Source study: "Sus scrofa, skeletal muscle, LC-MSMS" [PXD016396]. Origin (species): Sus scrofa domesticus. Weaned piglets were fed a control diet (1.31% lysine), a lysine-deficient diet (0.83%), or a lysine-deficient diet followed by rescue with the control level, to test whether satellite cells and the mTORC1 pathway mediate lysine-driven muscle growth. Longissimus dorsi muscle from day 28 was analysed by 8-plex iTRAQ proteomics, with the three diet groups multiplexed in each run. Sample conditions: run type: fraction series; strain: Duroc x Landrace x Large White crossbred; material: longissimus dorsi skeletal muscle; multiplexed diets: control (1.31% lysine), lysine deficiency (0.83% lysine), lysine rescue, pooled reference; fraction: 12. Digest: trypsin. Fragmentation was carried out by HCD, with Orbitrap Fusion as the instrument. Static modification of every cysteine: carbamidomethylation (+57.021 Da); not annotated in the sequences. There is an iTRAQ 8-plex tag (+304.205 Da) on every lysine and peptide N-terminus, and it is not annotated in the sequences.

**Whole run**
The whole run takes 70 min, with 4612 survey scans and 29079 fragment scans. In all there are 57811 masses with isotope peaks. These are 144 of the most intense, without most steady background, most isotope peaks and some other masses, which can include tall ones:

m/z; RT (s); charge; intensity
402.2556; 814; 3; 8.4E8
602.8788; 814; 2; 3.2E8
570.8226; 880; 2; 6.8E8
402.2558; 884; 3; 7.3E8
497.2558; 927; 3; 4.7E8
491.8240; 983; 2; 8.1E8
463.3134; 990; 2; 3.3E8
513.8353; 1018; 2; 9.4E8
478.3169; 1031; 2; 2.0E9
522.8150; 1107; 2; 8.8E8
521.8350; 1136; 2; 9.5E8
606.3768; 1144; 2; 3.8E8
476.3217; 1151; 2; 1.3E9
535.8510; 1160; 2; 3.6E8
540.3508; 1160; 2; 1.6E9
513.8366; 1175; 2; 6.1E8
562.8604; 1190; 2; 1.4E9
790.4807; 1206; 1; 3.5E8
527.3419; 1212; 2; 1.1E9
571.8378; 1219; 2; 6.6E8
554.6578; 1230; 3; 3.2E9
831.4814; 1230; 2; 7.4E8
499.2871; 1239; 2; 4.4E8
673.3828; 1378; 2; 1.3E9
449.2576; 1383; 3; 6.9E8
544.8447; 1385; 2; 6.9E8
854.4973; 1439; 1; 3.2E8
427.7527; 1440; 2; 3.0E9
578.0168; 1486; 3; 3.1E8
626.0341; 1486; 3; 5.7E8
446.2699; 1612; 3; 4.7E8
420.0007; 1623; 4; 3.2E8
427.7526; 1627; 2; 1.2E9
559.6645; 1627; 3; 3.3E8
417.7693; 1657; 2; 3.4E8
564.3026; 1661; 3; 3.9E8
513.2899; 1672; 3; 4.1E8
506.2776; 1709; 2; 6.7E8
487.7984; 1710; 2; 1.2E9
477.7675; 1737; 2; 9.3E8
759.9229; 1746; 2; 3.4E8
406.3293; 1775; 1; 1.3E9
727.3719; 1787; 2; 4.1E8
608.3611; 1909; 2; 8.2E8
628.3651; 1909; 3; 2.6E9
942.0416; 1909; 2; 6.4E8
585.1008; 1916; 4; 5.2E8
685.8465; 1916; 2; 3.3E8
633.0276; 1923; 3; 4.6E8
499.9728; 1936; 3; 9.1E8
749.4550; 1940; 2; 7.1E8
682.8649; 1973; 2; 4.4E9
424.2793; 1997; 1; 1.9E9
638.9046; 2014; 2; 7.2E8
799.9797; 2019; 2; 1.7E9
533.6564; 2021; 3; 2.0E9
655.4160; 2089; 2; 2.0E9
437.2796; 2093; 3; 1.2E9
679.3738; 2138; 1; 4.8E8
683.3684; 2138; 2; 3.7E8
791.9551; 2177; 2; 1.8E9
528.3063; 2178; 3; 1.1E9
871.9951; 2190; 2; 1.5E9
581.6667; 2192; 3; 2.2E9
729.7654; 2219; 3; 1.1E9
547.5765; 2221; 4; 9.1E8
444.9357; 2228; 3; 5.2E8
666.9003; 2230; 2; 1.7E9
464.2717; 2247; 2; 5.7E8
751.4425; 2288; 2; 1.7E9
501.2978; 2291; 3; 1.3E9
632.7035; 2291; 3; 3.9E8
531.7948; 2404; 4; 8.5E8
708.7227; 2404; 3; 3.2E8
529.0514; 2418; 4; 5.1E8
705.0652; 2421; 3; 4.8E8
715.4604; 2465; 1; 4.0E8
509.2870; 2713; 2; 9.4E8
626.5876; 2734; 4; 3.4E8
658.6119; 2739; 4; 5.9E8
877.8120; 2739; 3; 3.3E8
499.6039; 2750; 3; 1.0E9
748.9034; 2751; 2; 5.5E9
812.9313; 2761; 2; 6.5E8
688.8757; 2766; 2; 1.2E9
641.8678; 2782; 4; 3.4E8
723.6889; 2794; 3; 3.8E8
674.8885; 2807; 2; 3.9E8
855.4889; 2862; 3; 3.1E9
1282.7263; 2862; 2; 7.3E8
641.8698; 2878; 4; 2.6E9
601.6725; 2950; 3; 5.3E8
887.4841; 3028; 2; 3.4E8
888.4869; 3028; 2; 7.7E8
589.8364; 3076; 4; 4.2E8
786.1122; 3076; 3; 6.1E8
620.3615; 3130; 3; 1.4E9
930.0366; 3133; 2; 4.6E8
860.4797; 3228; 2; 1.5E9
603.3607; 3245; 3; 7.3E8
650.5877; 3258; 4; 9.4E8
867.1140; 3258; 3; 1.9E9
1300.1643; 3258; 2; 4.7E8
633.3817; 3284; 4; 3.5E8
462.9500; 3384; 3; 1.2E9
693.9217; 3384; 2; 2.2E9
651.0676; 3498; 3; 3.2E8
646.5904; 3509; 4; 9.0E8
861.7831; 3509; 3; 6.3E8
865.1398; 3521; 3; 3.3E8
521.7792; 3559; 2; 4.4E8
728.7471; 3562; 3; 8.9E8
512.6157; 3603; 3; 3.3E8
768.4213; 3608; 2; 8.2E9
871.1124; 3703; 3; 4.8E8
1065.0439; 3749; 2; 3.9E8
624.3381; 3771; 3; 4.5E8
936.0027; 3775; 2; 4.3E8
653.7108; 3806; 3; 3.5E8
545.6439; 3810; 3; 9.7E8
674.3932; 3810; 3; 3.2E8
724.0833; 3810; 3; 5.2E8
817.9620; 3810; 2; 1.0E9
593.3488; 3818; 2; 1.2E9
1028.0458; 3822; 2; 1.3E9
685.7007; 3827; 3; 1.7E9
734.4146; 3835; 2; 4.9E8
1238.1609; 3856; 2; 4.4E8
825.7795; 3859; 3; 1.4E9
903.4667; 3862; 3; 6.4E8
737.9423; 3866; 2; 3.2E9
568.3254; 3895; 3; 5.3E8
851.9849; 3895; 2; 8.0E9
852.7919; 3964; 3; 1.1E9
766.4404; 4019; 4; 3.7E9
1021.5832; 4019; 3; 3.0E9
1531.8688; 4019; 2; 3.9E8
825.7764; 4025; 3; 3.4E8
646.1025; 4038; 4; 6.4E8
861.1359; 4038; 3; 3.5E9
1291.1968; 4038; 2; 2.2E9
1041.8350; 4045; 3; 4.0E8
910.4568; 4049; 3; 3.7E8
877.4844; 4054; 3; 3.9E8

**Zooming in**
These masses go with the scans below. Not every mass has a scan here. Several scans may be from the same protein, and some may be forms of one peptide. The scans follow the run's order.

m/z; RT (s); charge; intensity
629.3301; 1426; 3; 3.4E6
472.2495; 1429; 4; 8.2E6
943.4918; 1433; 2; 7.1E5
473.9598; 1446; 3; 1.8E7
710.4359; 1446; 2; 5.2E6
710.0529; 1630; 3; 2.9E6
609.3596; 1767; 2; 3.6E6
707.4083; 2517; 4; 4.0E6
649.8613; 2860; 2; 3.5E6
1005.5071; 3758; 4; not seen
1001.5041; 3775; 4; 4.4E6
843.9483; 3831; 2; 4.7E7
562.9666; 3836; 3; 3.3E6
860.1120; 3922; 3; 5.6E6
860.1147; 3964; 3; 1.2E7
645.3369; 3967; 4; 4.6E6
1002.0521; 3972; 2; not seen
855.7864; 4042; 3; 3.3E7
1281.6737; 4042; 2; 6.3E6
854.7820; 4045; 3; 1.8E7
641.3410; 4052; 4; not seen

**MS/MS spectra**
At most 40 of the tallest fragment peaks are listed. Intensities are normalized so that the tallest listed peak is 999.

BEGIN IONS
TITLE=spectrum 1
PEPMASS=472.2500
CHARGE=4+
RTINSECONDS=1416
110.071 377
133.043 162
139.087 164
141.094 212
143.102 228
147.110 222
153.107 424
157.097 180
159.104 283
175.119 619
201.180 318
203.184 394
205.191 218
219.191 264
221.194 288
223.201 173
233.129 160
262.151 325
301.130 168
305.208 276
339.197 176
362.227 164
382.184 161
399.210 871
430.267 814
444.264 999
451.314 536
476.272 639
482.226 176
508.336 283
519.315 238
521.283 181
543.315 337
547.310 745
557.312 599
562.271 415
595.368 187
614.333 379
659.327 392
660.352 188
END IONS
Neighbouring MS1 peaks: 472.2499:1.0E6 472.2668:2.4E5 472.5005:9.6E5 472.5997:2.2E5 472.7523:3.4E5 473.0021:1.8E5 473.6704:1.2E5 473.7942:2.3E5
Peak annotations:
- 175.119: y(1)+
- 262.151: y(2)+
- 399.210: y(3)+
- 562.271: y(4)+
- 659.327: y(5)+
- 521.283: b(2)+
- 339.197: b(3)++
- 444.264: b(5)++
- 557.312: b(7)++
- 614.333: b(8)++
- 382.184: y(3)-NH3+
- 660.352: b(3)-NH3+
- 301.130: internal-YH
- 110.071: imm(H)
Potential peptides: {"TDRPLPENPYHSR": "secure, 99%"}
Protein: NADH dehydrogenase [ubiquinone] 1 alpha subcomplex subunit 8 (NDUFA8, F1SLR1)

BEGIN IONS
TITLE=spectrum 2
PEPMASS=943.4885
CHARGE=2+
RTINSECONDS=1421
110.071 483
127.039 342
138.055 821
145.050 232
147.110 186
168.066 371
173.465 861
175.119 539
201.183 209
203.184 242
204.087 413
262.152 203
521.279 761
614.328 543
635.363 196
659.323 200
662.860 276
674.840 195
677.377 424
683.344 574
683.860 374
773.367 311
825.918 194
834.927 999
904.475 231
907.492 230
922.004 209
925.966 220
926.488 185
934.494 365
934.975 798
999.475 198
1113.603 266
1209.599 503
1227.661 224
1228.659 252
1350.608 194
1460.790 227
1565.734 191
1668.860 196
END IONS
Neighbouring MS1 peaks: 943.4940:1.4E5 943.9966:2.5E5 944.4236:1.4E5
The same neutral mass as scan 1, in a different charge state and at about the same time. Recurring here: that scan's b(2)+, b(8)++, y(1)+, y(2)+ and y(5)+.
Peak annotations:
- 175.119: y(1)+
- 262.152: y(2)+
- 659.323: y(5)+
- 773.367: y(6)+
- 999.475: y(8)+
- 1209.599: y(10)+
- 683.344: y(11)++
- 521.279: b(2)+
- 677.377: b(3)+
- 1113.603: b(7)+
- 1227.661: b(8)+
- 614.328: b(8)++
- 662.860: b(9)++
- 674.840: y(11)-NH3++
- 934.494: prec-H2O++
- 934.975: prec-NH3++
- 110.071: imm(H)
- 1228.659: b(8)+ 13C
Potential peptides: {"TDRPLPENPYHSR": "secure, 99%"}
Protein: NADH dehydrogenase [ubiquinone] 1 alpha subcomplex subunit 8 (NDUFA8, F1SLR1)

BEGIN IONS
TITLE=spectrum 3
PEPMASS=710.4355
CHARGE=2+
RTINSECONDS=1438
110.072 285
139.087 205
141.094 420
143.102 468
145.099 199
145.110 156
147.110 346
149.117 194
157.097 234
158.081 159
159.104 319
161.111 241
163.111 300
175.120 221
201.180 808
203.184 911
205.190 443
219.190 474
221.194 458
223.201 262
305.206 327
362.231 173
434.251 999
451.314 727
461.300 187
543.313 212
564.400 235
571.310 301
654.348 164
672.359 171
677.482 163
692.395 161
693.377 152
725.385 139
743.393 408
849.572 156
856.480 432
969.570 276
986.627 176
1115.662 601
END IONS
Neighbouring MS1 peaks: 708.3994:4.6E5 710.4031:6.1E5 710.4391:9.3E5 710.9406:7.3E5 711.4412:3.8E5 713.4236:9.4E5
Peak annotations:
- 451.314: y(1)+
- 564.400: y(2)+
- 677.482: y(3)+
- 849.572: y(5)+
- 986.627: y(6)+
- 434.251: b(1)+
- 571.310: b(2)+
- 672.359: b(3)+
- 743.393: b(4)+
- 856.480: b(5)+
- 969.570: b(6)+
- 654.348: b(3)-H2O+
- 725.385: b(4)-H2O+
- 543.313: a(2)+
- 110.072: imm(H)
Potential peptides: {"EHTALLK": "secure, 99%"}
Protein: Large ribosomal subunit protein eL33 (A0A8D0ZEX6)

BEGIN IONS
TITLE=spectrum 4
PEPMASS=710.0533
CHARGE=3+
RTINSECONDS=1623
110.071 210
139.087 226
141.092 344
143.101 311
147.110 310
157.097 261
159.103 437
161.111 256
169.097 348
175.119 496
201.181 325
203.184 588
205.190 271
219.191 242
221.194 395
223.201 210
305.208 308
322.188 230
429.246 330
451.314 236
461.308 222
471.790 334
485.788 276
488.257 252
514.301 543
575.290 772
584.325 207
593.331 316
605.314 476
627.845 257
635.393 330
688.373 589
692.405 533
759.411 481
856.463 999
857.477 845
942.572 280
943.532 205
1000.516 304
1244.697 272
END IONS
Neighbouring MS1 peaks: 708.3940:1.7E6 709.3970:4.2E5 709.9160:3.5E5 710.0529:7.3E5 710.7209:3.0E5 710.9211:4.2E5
Peak annotations:
- 175.119: y(1)+
- 488.257: y(5)+
- 575.290: y(6)+
- 688.373: y(7)+
- 759.411: y(8)+
- 856.463: y(9)+
- 1000.516: y(11)+
- 461.308: b(1)+
- 857.477: b(7)+
- 429.246: b(7)++
- 485.788: b(8)++
- 514.301: b(9)++
- 593.331: b(11)++
- 584.325: b(11)-H2O++
- 627.845: b(12)-H2O++
- 169.097: internal-PA
Potential peptides: {"RPAGGGGLGTGSPALSGGQAR": "secure, 99%"}
Protein: Ras-related protein Rab-12 (A0A4X1VLY8)

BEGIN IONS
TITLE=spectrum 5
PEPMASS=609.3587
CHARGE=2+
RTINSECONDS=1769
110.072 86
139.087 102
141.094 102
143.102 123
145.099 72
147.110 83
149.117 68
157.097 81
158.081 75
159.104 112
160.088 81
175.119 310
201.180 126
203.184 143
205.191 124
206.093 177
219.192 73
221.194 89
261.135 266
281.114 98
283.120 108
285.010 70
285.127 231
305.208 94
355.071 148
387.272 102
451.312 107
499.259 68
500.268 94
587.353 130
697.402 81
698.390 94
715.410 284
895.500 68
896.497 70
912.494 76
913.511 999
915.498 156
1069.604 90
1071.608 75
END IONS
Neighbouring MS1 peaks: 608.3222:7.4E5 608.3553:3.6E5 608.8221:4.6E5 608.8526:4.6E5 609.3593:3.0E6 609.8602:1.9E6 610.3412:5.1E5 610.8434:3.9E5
Peak annotations:
- 175.119: y(1)+
- 387.272: y(3)+
- 587.353: y(5)+
- 715.410: y(6)+
- 697.402: y(6)-H2O+
- 698.390: y(6)-NH3+
- 912.494: b(6)-H2O+
- 913.511: b(6)-NH3+
Potential peptides: {"PTQAEVLR": "probable, 95%"}
Protein: Myosin light chain 3 (MYL3, A0A8D1E7N7)

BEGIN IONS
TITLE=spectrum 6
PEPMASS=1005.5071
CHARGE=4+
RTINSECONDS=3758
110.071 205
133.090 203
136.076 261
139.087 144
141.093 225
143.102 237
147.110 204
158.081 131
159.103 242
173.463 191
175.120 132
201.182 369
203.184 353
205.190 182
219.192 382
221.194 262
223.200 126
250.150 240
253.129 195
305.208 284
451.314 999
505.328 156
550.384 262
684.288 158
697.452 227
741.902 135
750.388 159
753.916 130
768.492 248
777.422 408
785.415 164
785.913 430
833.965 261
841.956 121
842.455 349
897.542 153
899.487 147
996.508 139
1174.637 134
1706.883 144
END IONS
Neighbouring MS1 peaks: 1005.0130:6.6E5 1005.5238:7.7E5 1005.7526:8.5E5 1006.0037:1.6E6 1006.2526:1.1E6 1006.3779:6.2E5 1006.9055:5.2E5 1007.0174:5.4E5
Peak annotations:
- 451.314: y(1)+
- 550.384: y(2)+
- 697.452: y(3)+
- 768.492: y(4)+
- 897.542: y(5)+
- 1174.637: y(7)+
- 136.076: imm(Y)
Potential peptides: {"LTEDEVEKLM(+15.99)AGQEDSNGCINYEAFVK at M+1": "uncertain, 40%", "LTEDEVEKLM(+15.99)AGQEDSN(+0.98)GCINYEAFVK": "outside chance, 20%"}
Deamidation and a 13C precursor both add about 1 Da.
Protein: Myosin light chain 3 (MYL3, A0A8D1E7N7), if the peptide is right

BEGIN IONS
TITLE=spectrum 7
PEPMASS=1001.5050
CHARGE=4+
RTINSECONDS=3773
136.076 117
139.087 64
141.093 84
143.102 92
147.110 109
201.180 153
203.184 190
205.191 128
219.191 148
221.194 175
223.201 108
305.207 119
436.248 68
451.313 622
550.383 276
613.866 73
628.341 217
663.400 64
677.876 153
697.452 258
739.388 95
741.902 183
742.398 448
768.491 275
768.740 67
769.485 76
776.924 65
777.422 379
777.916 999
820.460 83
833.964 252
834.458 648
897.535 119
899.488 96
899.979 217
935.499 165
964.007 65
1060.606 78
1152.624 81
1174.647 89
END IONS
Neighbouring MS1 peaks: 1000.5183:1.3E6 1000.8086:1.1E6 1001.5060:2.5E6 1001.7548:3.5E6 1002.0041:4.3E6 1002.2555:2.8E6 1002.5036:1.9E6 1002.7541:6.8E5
Peak annotations:
- 451.313: y(1)+
- 550.383: y(2)+
- 697.452: y(3)+
- 768.491: y(4)+
- 897.535: y(5)+
- 1060.606: y(6)+
- 1174.647: y(7)+
- 776.924: b(8)++
- 136.076: imm(Y)
Potential peptides: {"LTEDEVEKLMAGQEDSN(+0.98)GCINYEAFVK": "outside chance, 35%", "LTEDEVEKLMAGQEDSNGCINYEAFVK at M+1": "outside chance, 5%"}
Protein: Myosin light chain 3 (MYL3, A0A8D1E7N7), if the peptide is right

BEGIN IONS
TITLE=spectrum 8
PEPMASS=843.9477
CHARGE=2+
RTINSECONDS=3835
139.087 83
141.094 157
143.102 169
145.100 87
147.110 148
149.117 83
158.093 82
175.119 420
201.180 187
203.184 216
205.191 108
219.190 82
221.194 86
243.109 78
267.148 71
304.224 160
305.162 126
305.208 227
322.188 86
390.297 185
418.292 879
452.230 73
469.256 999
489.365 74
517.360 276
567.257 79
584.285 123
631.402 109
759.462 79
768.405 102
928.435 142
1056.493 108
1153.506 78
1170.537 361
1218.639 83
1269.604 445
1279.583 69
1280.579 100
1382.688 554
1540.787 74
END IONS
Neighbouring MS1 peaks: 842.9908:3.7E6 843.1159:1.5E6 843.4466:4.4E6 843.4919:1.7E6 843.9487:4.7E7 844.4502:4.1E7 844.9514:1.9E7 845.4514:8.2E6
Peak annotations:
- 175.119: y(1)+
- 322.188: y(2)+
- 469.256: y(3)+
- 584.285: y(4)+
- 768.405: y(6)+
- 928.435: y(7)+
- 1056.493: y(8)+
- 1170.537: y(9)+
- 1269.604: y(10)+
- 517.360: b(2)+
- 631.402: b(3)+
- 759.462: b(4)+
- 1218.639: b(8)+
- 158.093: y(1)-NH3+
- 305.162: y(2)-NH3+
- 452.230: y(3)-NH3+
- 567.257: y(4)-NH3+
- 1153.506: y(9)-NH3+
- 489.365: a(2)+
- 243.109: internal-NQ
Potential peptides: {"LVNQCALDFFR": "secure, 99%"}
Protein: NADH dehydrogenase [ubiquinone] 1 alpha subcomplex subunit 8 (NDUFA8, F1SLR1)

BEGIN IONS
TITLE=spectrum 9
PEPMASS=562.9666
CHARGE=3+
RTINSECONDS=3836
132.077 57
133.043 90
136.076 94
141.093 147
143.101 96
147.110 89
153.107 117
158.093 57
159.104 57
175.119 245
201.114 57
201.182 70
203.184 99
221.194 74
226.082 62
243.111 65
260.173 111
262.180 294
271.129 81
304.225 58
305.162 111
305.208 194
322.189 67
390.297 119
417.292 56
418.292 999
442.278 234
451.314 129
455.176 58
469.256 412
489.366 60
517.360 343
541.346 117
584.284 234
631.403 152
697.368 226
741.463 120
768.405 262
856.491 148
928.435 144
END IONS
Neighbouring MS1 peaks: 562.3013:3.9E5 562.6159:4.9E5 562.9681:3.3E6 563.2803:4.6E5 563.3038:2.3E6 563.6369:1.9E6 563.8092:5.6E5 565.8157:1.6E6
Same neutral mass as scan 8, at another charge and at about the same time. Recurring here: that scan's b(2)+, b(3)+, y(1)+, y(2)+, y(3)+, y(4)+, y(6)+ and y(7)+.
Peak annotations:
- 175.119: y(1)+
- 322.189: y(2)+
- 469.256: y(3)+
- 584.284: y(4)+
- 697.368: y(5)+
- 768.405: y(6)+
- 928.435: y(7)+
- 517.360: b(2)+
- 631.403: b(3)+
- 158.093: y(1)-NH3+
- 305.162: y(2)-NH3+
- 741.463: b(4)-H2O+
- 489.366: a(2)+
- 243.111: internal-NQ
- 133.043: imm(C(cam))
Potential peptides: {"LVNQCALDFFR": "secure, 99%"}
Protein: NADH dehydrogenase [ubiquinone] 1 alpha subcomplex subunit 8 (NDUFA8, F1SLR1)

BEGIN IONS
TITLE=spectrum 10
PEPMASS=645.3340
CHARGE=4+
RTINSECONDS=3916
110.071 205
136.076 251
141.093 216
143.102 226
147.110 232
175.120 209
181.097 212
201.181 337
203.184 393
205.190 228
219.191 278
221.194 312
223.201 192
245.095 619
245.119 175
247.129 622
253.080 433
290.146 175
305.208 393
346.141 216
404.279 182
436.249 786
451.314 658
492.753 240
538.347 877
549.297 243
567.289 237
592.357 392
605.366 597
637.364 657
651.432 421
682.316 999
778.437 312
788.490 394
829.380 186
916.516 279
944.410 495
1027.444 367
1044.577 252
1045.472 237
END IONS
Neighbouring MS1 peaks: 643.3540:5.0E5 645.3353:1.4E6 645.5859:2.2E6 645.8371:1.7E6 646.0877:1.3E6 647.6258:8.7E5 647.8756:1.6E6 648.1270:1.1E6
Peak annotations:
- 451.314: y(1)+
- 538.347: y(2)+
- 651.432: y(3)+
- 788.490: y(4)+
- 637.364: y(8)++
- 436.249: b(1)+
- 567.289: b(2)+
- 682.316: b(3)+
- 829.380: b(4)+
- 944.410: b(5)+
- 1045.472: b(6)+
- 605.366: y(8)-CH4SO++
- 1027.444: b(6)-H2O+
- 245.095: internal-PM(+15.99)
- 110.071: imm(H)
- 305.208: intact tag
Potential peptides: {"MMDFDTFLPM(+15.99)LQHISK": "secure, 99%"}
Protein: Myosin light chain 3 (MYL3, A0A8D1E7N7)

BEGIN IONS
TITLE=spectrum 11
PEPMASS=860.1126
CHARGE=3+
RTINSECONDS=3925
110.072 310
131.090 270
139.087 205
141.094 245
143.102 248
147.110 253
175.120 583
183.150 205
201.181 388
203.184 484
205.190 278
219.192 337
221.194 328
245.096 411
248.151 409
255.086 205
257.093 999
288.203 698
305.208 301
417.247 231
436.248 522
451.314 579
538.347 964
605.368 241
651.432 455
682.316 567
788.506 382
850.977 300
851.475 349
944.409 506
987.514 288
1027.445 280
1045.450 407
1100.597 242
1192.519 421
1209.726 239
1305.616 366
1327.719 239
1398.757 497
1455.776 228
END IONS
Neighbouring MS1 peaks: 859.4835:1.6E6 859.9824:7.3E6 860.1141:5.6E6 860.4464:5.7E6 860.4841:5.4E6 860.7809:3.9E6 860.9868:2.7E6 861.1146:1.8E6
Same neutral mass as scan 10, in a different charge state and at about the same time. Recurring here: scan 10's b(1)+, b(3)+, b(5)+, b(6)+, y(1)+, y(2)+, y(3)+ and y(4)+.
Peak annotations:
- 451.314: y(1)+
- 538.347: y(2)+
- 651.432: y(3)+
- 788.506: y(4)+
- 436.248: b(1)+
- 682.316: b(3)+
- 944.409: b(5)+
- 1045.450: b(6)+
- 1192.519: b(7)+
- 1305.616: b(8)+
- 1027.445: b(6)-H2O+
- 110.072: imm(H)
Potential peptides: {"MMDFDTFLPM(+15.99)LQHISK": "secure, 99%"}
Protein: Myosin light chain 3 (MYL3, A0A8D1E7N7)

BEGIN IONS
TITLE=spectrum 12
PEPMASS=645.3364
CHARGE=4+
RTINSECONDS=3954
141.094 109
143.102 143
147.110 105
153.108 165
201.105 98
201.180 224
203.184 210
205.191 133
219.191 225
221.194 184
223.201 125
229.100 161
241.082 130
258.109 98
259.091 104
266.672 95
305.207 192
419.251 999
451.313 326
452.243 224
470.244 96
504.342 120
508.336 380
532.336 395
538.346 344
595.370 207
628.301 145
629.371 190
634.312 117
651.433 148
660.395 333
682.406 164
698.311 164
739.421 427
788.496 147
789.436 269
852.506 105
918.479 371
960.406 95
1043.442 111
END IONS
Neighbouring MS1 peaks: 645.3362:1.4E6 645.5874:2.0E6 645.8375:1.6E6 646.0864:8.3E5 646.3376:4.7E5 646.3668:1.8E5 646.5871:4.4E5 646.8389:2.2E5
The same neutral mass as scan 11, in a different charge state and at about the same time. A modification may sit on another residue here, which would move the fragments between the two sites. Recurring here: that scan's y(1)+, y(2)+, y(3)+ and y(4)+.
Peak annotations:
- 451.313: y(1)+
- 538.346: y(2)+
- 651.433: y(3)+
- 788.496: y(4)+
- 629.371: y(8)++
- 452.243: b(1)+
- 698.311: b(3)+
- 960.406: b(5)+
- 634.312: b(3)-CH4SO+
- 1043.442: b(6)-H2O+
Potential peptides: {"M(+15.99)MDFDTFLPMLQHISK": "probable, 90%", "MM(+15.99)DFDTFLPMLQHISK": "outside chance, 10%"}
The site of the modification is ambiguous.
Protein: Myosin light chain 3 (MYL3, A0A8D1E7N7)

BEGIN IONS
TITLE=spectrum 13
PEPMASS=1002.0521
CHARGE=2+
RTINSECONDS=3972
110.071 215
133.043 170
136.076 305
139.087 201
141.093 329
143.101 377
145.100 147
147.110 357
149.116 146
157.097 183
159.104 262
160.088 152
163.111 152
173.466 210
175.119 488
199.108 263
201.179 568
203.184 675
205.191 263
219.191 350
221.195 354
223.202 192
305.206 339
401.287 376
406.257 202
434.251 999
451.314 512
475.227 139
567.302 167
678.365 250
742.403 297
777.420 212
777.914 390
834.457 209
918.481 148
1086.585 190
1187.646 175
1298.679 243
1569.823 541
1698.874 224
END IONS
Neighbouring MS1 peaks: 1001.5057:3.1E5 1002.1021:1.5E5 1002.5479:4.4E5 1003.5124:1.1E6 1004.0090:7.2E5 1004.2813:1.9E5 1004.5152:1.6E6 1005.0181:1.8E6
Peak annotations:
- 175.119: y(1)+
- 401.287: y(3)+
- 1187.646: y(11)+
- 1569.823: y(15)+
- 434.251: b(1)+
- 1298.679: y(12)-H2O+
- 678.365: y(13)-H2O++
- 406.257: a(1)+
Potential peptides: {"EPVGEGEALLGMDLLR": "probable, 90%"}
Protein: Secernin-2 (A0A8D1CS02)

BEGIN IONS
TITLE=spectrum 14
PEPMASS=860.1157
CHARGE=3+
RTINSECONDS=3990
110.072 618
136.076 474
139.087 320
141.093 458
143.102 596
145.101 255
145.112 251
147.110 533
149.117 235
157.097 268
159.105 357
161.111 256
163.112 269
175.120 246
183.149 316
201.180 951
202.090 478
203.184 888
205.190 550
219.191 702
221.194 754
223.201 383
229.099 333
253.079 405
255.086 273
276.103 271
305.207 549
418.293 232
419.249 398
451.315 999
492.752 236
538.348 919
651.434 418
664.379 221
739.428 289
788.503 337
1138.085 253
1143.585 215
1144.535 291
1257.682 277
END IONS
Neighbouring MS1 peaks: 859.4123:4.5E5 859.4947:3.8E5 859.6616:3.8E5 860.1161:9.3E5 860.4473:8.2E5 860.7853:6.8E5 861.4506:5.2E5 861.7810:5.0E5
Peak annotations:
- 451.315: y(1)+
- 538.348: y(2)+
- 651.434: y(3)+
- 788.503: y(4)+
- 1144.535: b(7)-CH4SO+
- 110.072: imm(H)
Potential peptides: {"M(+15.99)MDFDTFLPMLQHISK": "uncertain, 40%", "MM(+15.99)DFDTFLPMLQHISK": "outside chance, 35%", "MMDFDTFLPM(+15.99)LQHISK": "outside chance, 10%"}
The site of the modification is ambiguous.
Protein: Myosin light chain 3 (MYL3, A0A8D1E7N7)

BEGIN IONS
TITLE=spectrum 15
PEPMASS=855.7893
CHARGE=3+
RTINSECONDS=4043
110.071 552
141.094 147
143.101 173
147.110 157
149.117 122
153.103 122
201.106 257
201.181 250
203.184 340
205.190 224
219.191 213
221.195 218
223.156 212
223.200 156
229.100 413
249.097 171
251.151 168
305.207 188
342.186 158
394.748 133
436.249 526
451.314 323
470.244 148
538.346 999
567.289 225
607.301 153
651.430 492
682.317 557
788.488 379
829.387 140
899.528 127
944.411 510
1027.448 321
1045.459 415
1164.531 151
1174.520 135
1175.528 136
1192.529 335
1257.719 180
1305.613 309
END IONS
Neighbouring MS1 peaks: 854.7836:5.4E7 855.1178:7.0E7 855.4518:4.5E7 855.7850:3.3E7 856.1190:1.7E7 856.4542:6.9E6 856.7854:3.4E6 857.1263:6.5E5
Peak annotations:
- 451.314: y(1)+
- 538.346: y(2)+
- 651.430: y(3)+
- 788.488: y(4)+
- 394.748: y(4)++
- 1257.719: y(8)+
- 436.249: b(1)+
- 567.289: b(2)+
- 682.317: b(3)+
- 829.387: b(4)+
- 944.411: b(5)+
- 1045.459: b(6)+
- 1192.529: b(7)+
- 1305.613: b(8)+
- 899.528: y(5)-NH3+
- 1027.448: b(6)-H2O+
- 1174.520: b(7)-H2O+
- 1164.531: a(7)+
- 201.106: internal-PM-CO
- 223.156: internal-HI-CO
- 229.100: internal-PM
- 251.151: internal-HI
- 470.244: internal-PMLQ
- 607.301: internal-PMLQH
- 110.071: imm(H)
- 1175.528: b(7)-H2O+ 13C
Potential peptides: {"MMDFDTFLPMLQHISK at M+3": "secure, 99%"}
Protein: Myosin light chain 3 (MYL3, A0A8D1E7N7)

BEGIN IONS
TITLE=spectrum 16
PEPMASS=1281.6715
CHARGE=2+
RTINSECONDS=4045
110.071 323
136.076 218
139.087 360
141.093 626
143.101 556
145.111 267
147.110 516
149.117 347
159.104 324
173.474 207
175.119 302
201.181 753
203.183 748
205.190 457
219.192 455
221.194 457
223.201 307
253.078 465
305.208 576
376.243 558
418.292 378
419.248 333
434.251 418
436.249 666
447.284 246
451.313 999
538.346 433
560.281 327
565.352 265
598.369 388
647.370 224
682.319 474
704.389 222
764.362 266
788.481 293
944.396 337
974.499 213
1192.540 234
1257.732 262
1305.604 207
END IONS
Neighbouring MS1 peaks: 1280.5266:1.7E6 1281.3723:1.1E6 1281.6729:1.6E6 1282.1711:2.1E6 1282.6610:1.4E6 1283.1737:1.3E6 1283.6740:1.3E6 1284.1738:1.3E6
Compared with scan 10, this peptide measures about 15.98 Da lighter. Shared peaks include that scan's b(1)+, b(3)+, b(5)+, y(1)+, y(2)+ and y(4)+.
Peak annotations:
- 451.313: y(1)+
- 538.346: y(2)+
- 788.481: y(4)+
- 1257.732: y(8)+
- 436.249: b(1)+
- 682.319: b(3)+
- 944.396: b(5)+
- 1192.540: b(7)+
- 1305.604: b(8)+
- 110.071: imm(H)
- 305.208: intact tag
Potential peptides: {"MMDFDTFLPMLQHISK": "probable, 90%"}
Protein: Myosin light chain 3 (MYL3, A0A8D1E7N7)

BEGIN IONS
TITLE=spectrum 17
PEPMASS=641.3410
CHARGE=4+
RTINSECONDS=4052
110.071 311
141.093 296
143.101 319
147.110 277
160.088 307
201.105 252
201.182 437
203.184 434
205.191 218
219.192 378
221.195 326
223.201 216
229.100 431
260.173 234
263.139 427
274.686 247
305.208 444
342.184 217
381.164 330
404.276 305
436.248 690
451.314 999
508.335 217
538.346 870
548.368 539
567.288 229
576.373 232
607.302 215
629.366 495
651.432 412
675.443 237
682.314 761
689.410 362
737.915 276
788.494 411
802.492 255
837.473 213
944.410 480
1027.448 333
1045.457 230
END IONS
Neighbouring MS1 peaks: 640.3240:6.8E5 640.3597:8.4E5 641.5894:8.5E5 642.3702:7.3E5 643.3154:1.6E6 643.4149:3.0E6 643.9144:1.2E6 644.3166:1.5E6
Same neutral mass as scan 16, at another charge and at about the same time. Recurring here: that scan's b(1)+, b(3)+, b(5)+, y(1)+, y(2)+ and y(4)+.
Peak annotations:
- 451.314: y(1)+
- 538.346: y(2)+
- 651.432: y(3)+
- 788.494: y(4)+
- 629.366: y(8)++
- 436.248: b(1)+
- 567.288: b(2)+
- 682.314: b(3)+
- 944.410: b(5)+
- 1045.457: b(6)+
- 1027.448: b(6)-H2O+
- 201.105: internal-PM-CO
- 229.100: internal-PM
- 342.184: internal-LPM
- 607.302: internal-PMLQH
- 110.071: imm(H)
- 305.208: intact tag
Potential peptides: {"MMDFDTFLPMLQHISK": "secure, 99%"}
Protein: Myosin light chain 3 (MYL3, A0A8D1E7N7)

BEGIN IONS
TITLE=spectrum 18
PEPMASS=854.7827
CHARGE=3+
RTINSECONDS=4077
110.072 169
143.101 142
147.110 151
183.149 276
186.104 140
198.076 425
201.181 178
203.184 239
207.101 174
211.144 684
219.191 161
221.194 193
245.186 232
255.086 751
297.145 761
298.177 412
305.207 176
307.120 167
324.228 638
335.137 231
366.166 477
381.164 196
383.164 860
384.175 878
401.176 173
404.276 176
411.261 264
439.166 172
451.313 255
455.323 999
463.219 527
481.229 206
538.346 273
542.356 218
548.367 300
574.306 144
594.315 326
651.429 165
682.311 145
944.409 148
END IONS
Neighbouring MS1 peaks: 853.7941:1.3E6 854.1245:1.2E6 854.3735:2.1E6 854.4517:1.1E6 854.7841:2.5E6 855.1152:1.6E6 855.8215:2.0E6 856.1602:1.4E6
Same neutral mass as scan 16, in a different charge state. The peaks in common include that scan's b(3)+, b(5)+, y(1)+ and y(2)+.
Peak annotations:
- 451.313: y(1)+
- 538.346: y(2)+
- 651.429: y(3)+
- 682.311: b(3)+
- 944.409: b(5)+
- 110.072: imm(H)
Potential peptides: {"MMDFDTFLPMLQHISK": "probable, 90%"}
Protein: Myosin light chain 3 (MYL3, A0A8D1E7N7)

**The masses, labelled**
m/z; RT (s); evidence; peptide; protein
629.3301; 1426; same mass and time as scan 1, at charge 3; TDRPLPENPYHSR; NDUFA8
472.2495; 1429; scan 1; TDRPLPENPYHSR; NDUFA8
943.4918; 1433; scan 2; TDRPLPENPYHSR; NDUFA8
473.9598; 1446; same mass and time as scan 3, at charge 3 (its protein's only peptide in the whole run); EHTALLK; Large ribosomal subunit protein eL33 (A0A8D0ZEX6) (rests on one peptide)
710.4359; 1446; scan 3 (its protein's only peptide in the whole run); EHTALLK; Large ribosomal subunit protein eL33 (A0A8D0ZEX6) (rests on one peptide)
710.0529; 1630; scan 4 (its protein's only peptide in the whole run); RPAGGGGLGTGSPALSGGQAR; Ras-related protein Rab-12 (A0A4X1VLY8) (rests on one peptide)
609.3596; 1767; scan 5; PTQAEVLR; MYL3
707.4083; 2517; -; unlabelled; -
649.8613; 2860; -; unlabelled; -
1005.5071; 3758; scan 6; LTEDEVEKLM(+15.99)AGQEDSNGCINYEAFVK at M+1 (only a guess); MYL3, if the peptide is right
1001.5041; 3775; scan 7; LTEDEVEKLMAGQEDSN(+0.98)GCINYEAFVK (only a guess); MYL3, if the peptide is right
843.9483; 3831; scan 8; LVNQCALDFFR; NDUFA8
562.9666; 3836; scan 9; LVNQCALDFFR; NDUFA8
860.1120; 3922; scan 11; MMDFDTFLPM(+15.99)LQHISK; MYL3
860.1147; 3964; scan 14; M(+15.99)MDFDTFLPMLQHISK (site uncertain); MYL3
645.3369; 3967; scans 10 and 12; MMDFDTFLPM(+15.99)LQHISK; MYL3
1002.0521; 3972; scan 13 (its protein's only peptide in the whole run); EPVGEGEALLGMDLLR; Secernin-2 (A0A8D1CS02) (rests on one peptide)
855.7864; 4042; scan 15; MMDFDTFLPMLQHISK at M+3; MYL3
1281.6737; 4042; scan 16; MMDFDTFLPMLQHISK; MYL3
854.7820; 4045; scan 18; MMDFDTFLPMLQHISK; MYL3
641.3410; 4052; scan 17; MMDFDTFLPMLQHISK; MYL3

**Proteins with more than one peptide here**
- Scans 1, 2, 8 and 9: 2 peptides of NADH dehydrogenase [ubiquinone] 1 alpha subcomplex subunit 8 (NDUFA8, F1SLR1). These scans cover residues 139-149 and 210-222 of its 249 residues.
- Scans 5, 10, 11, 12, 14, 15, 16, 17 and 18: 2 peptides of Myosin light chain 3 (MYL3, A0A8D1E7N7). These scans cover residues 130-137 and 151-166 of its 238 residues. Scans 6 and 7 may belong here too.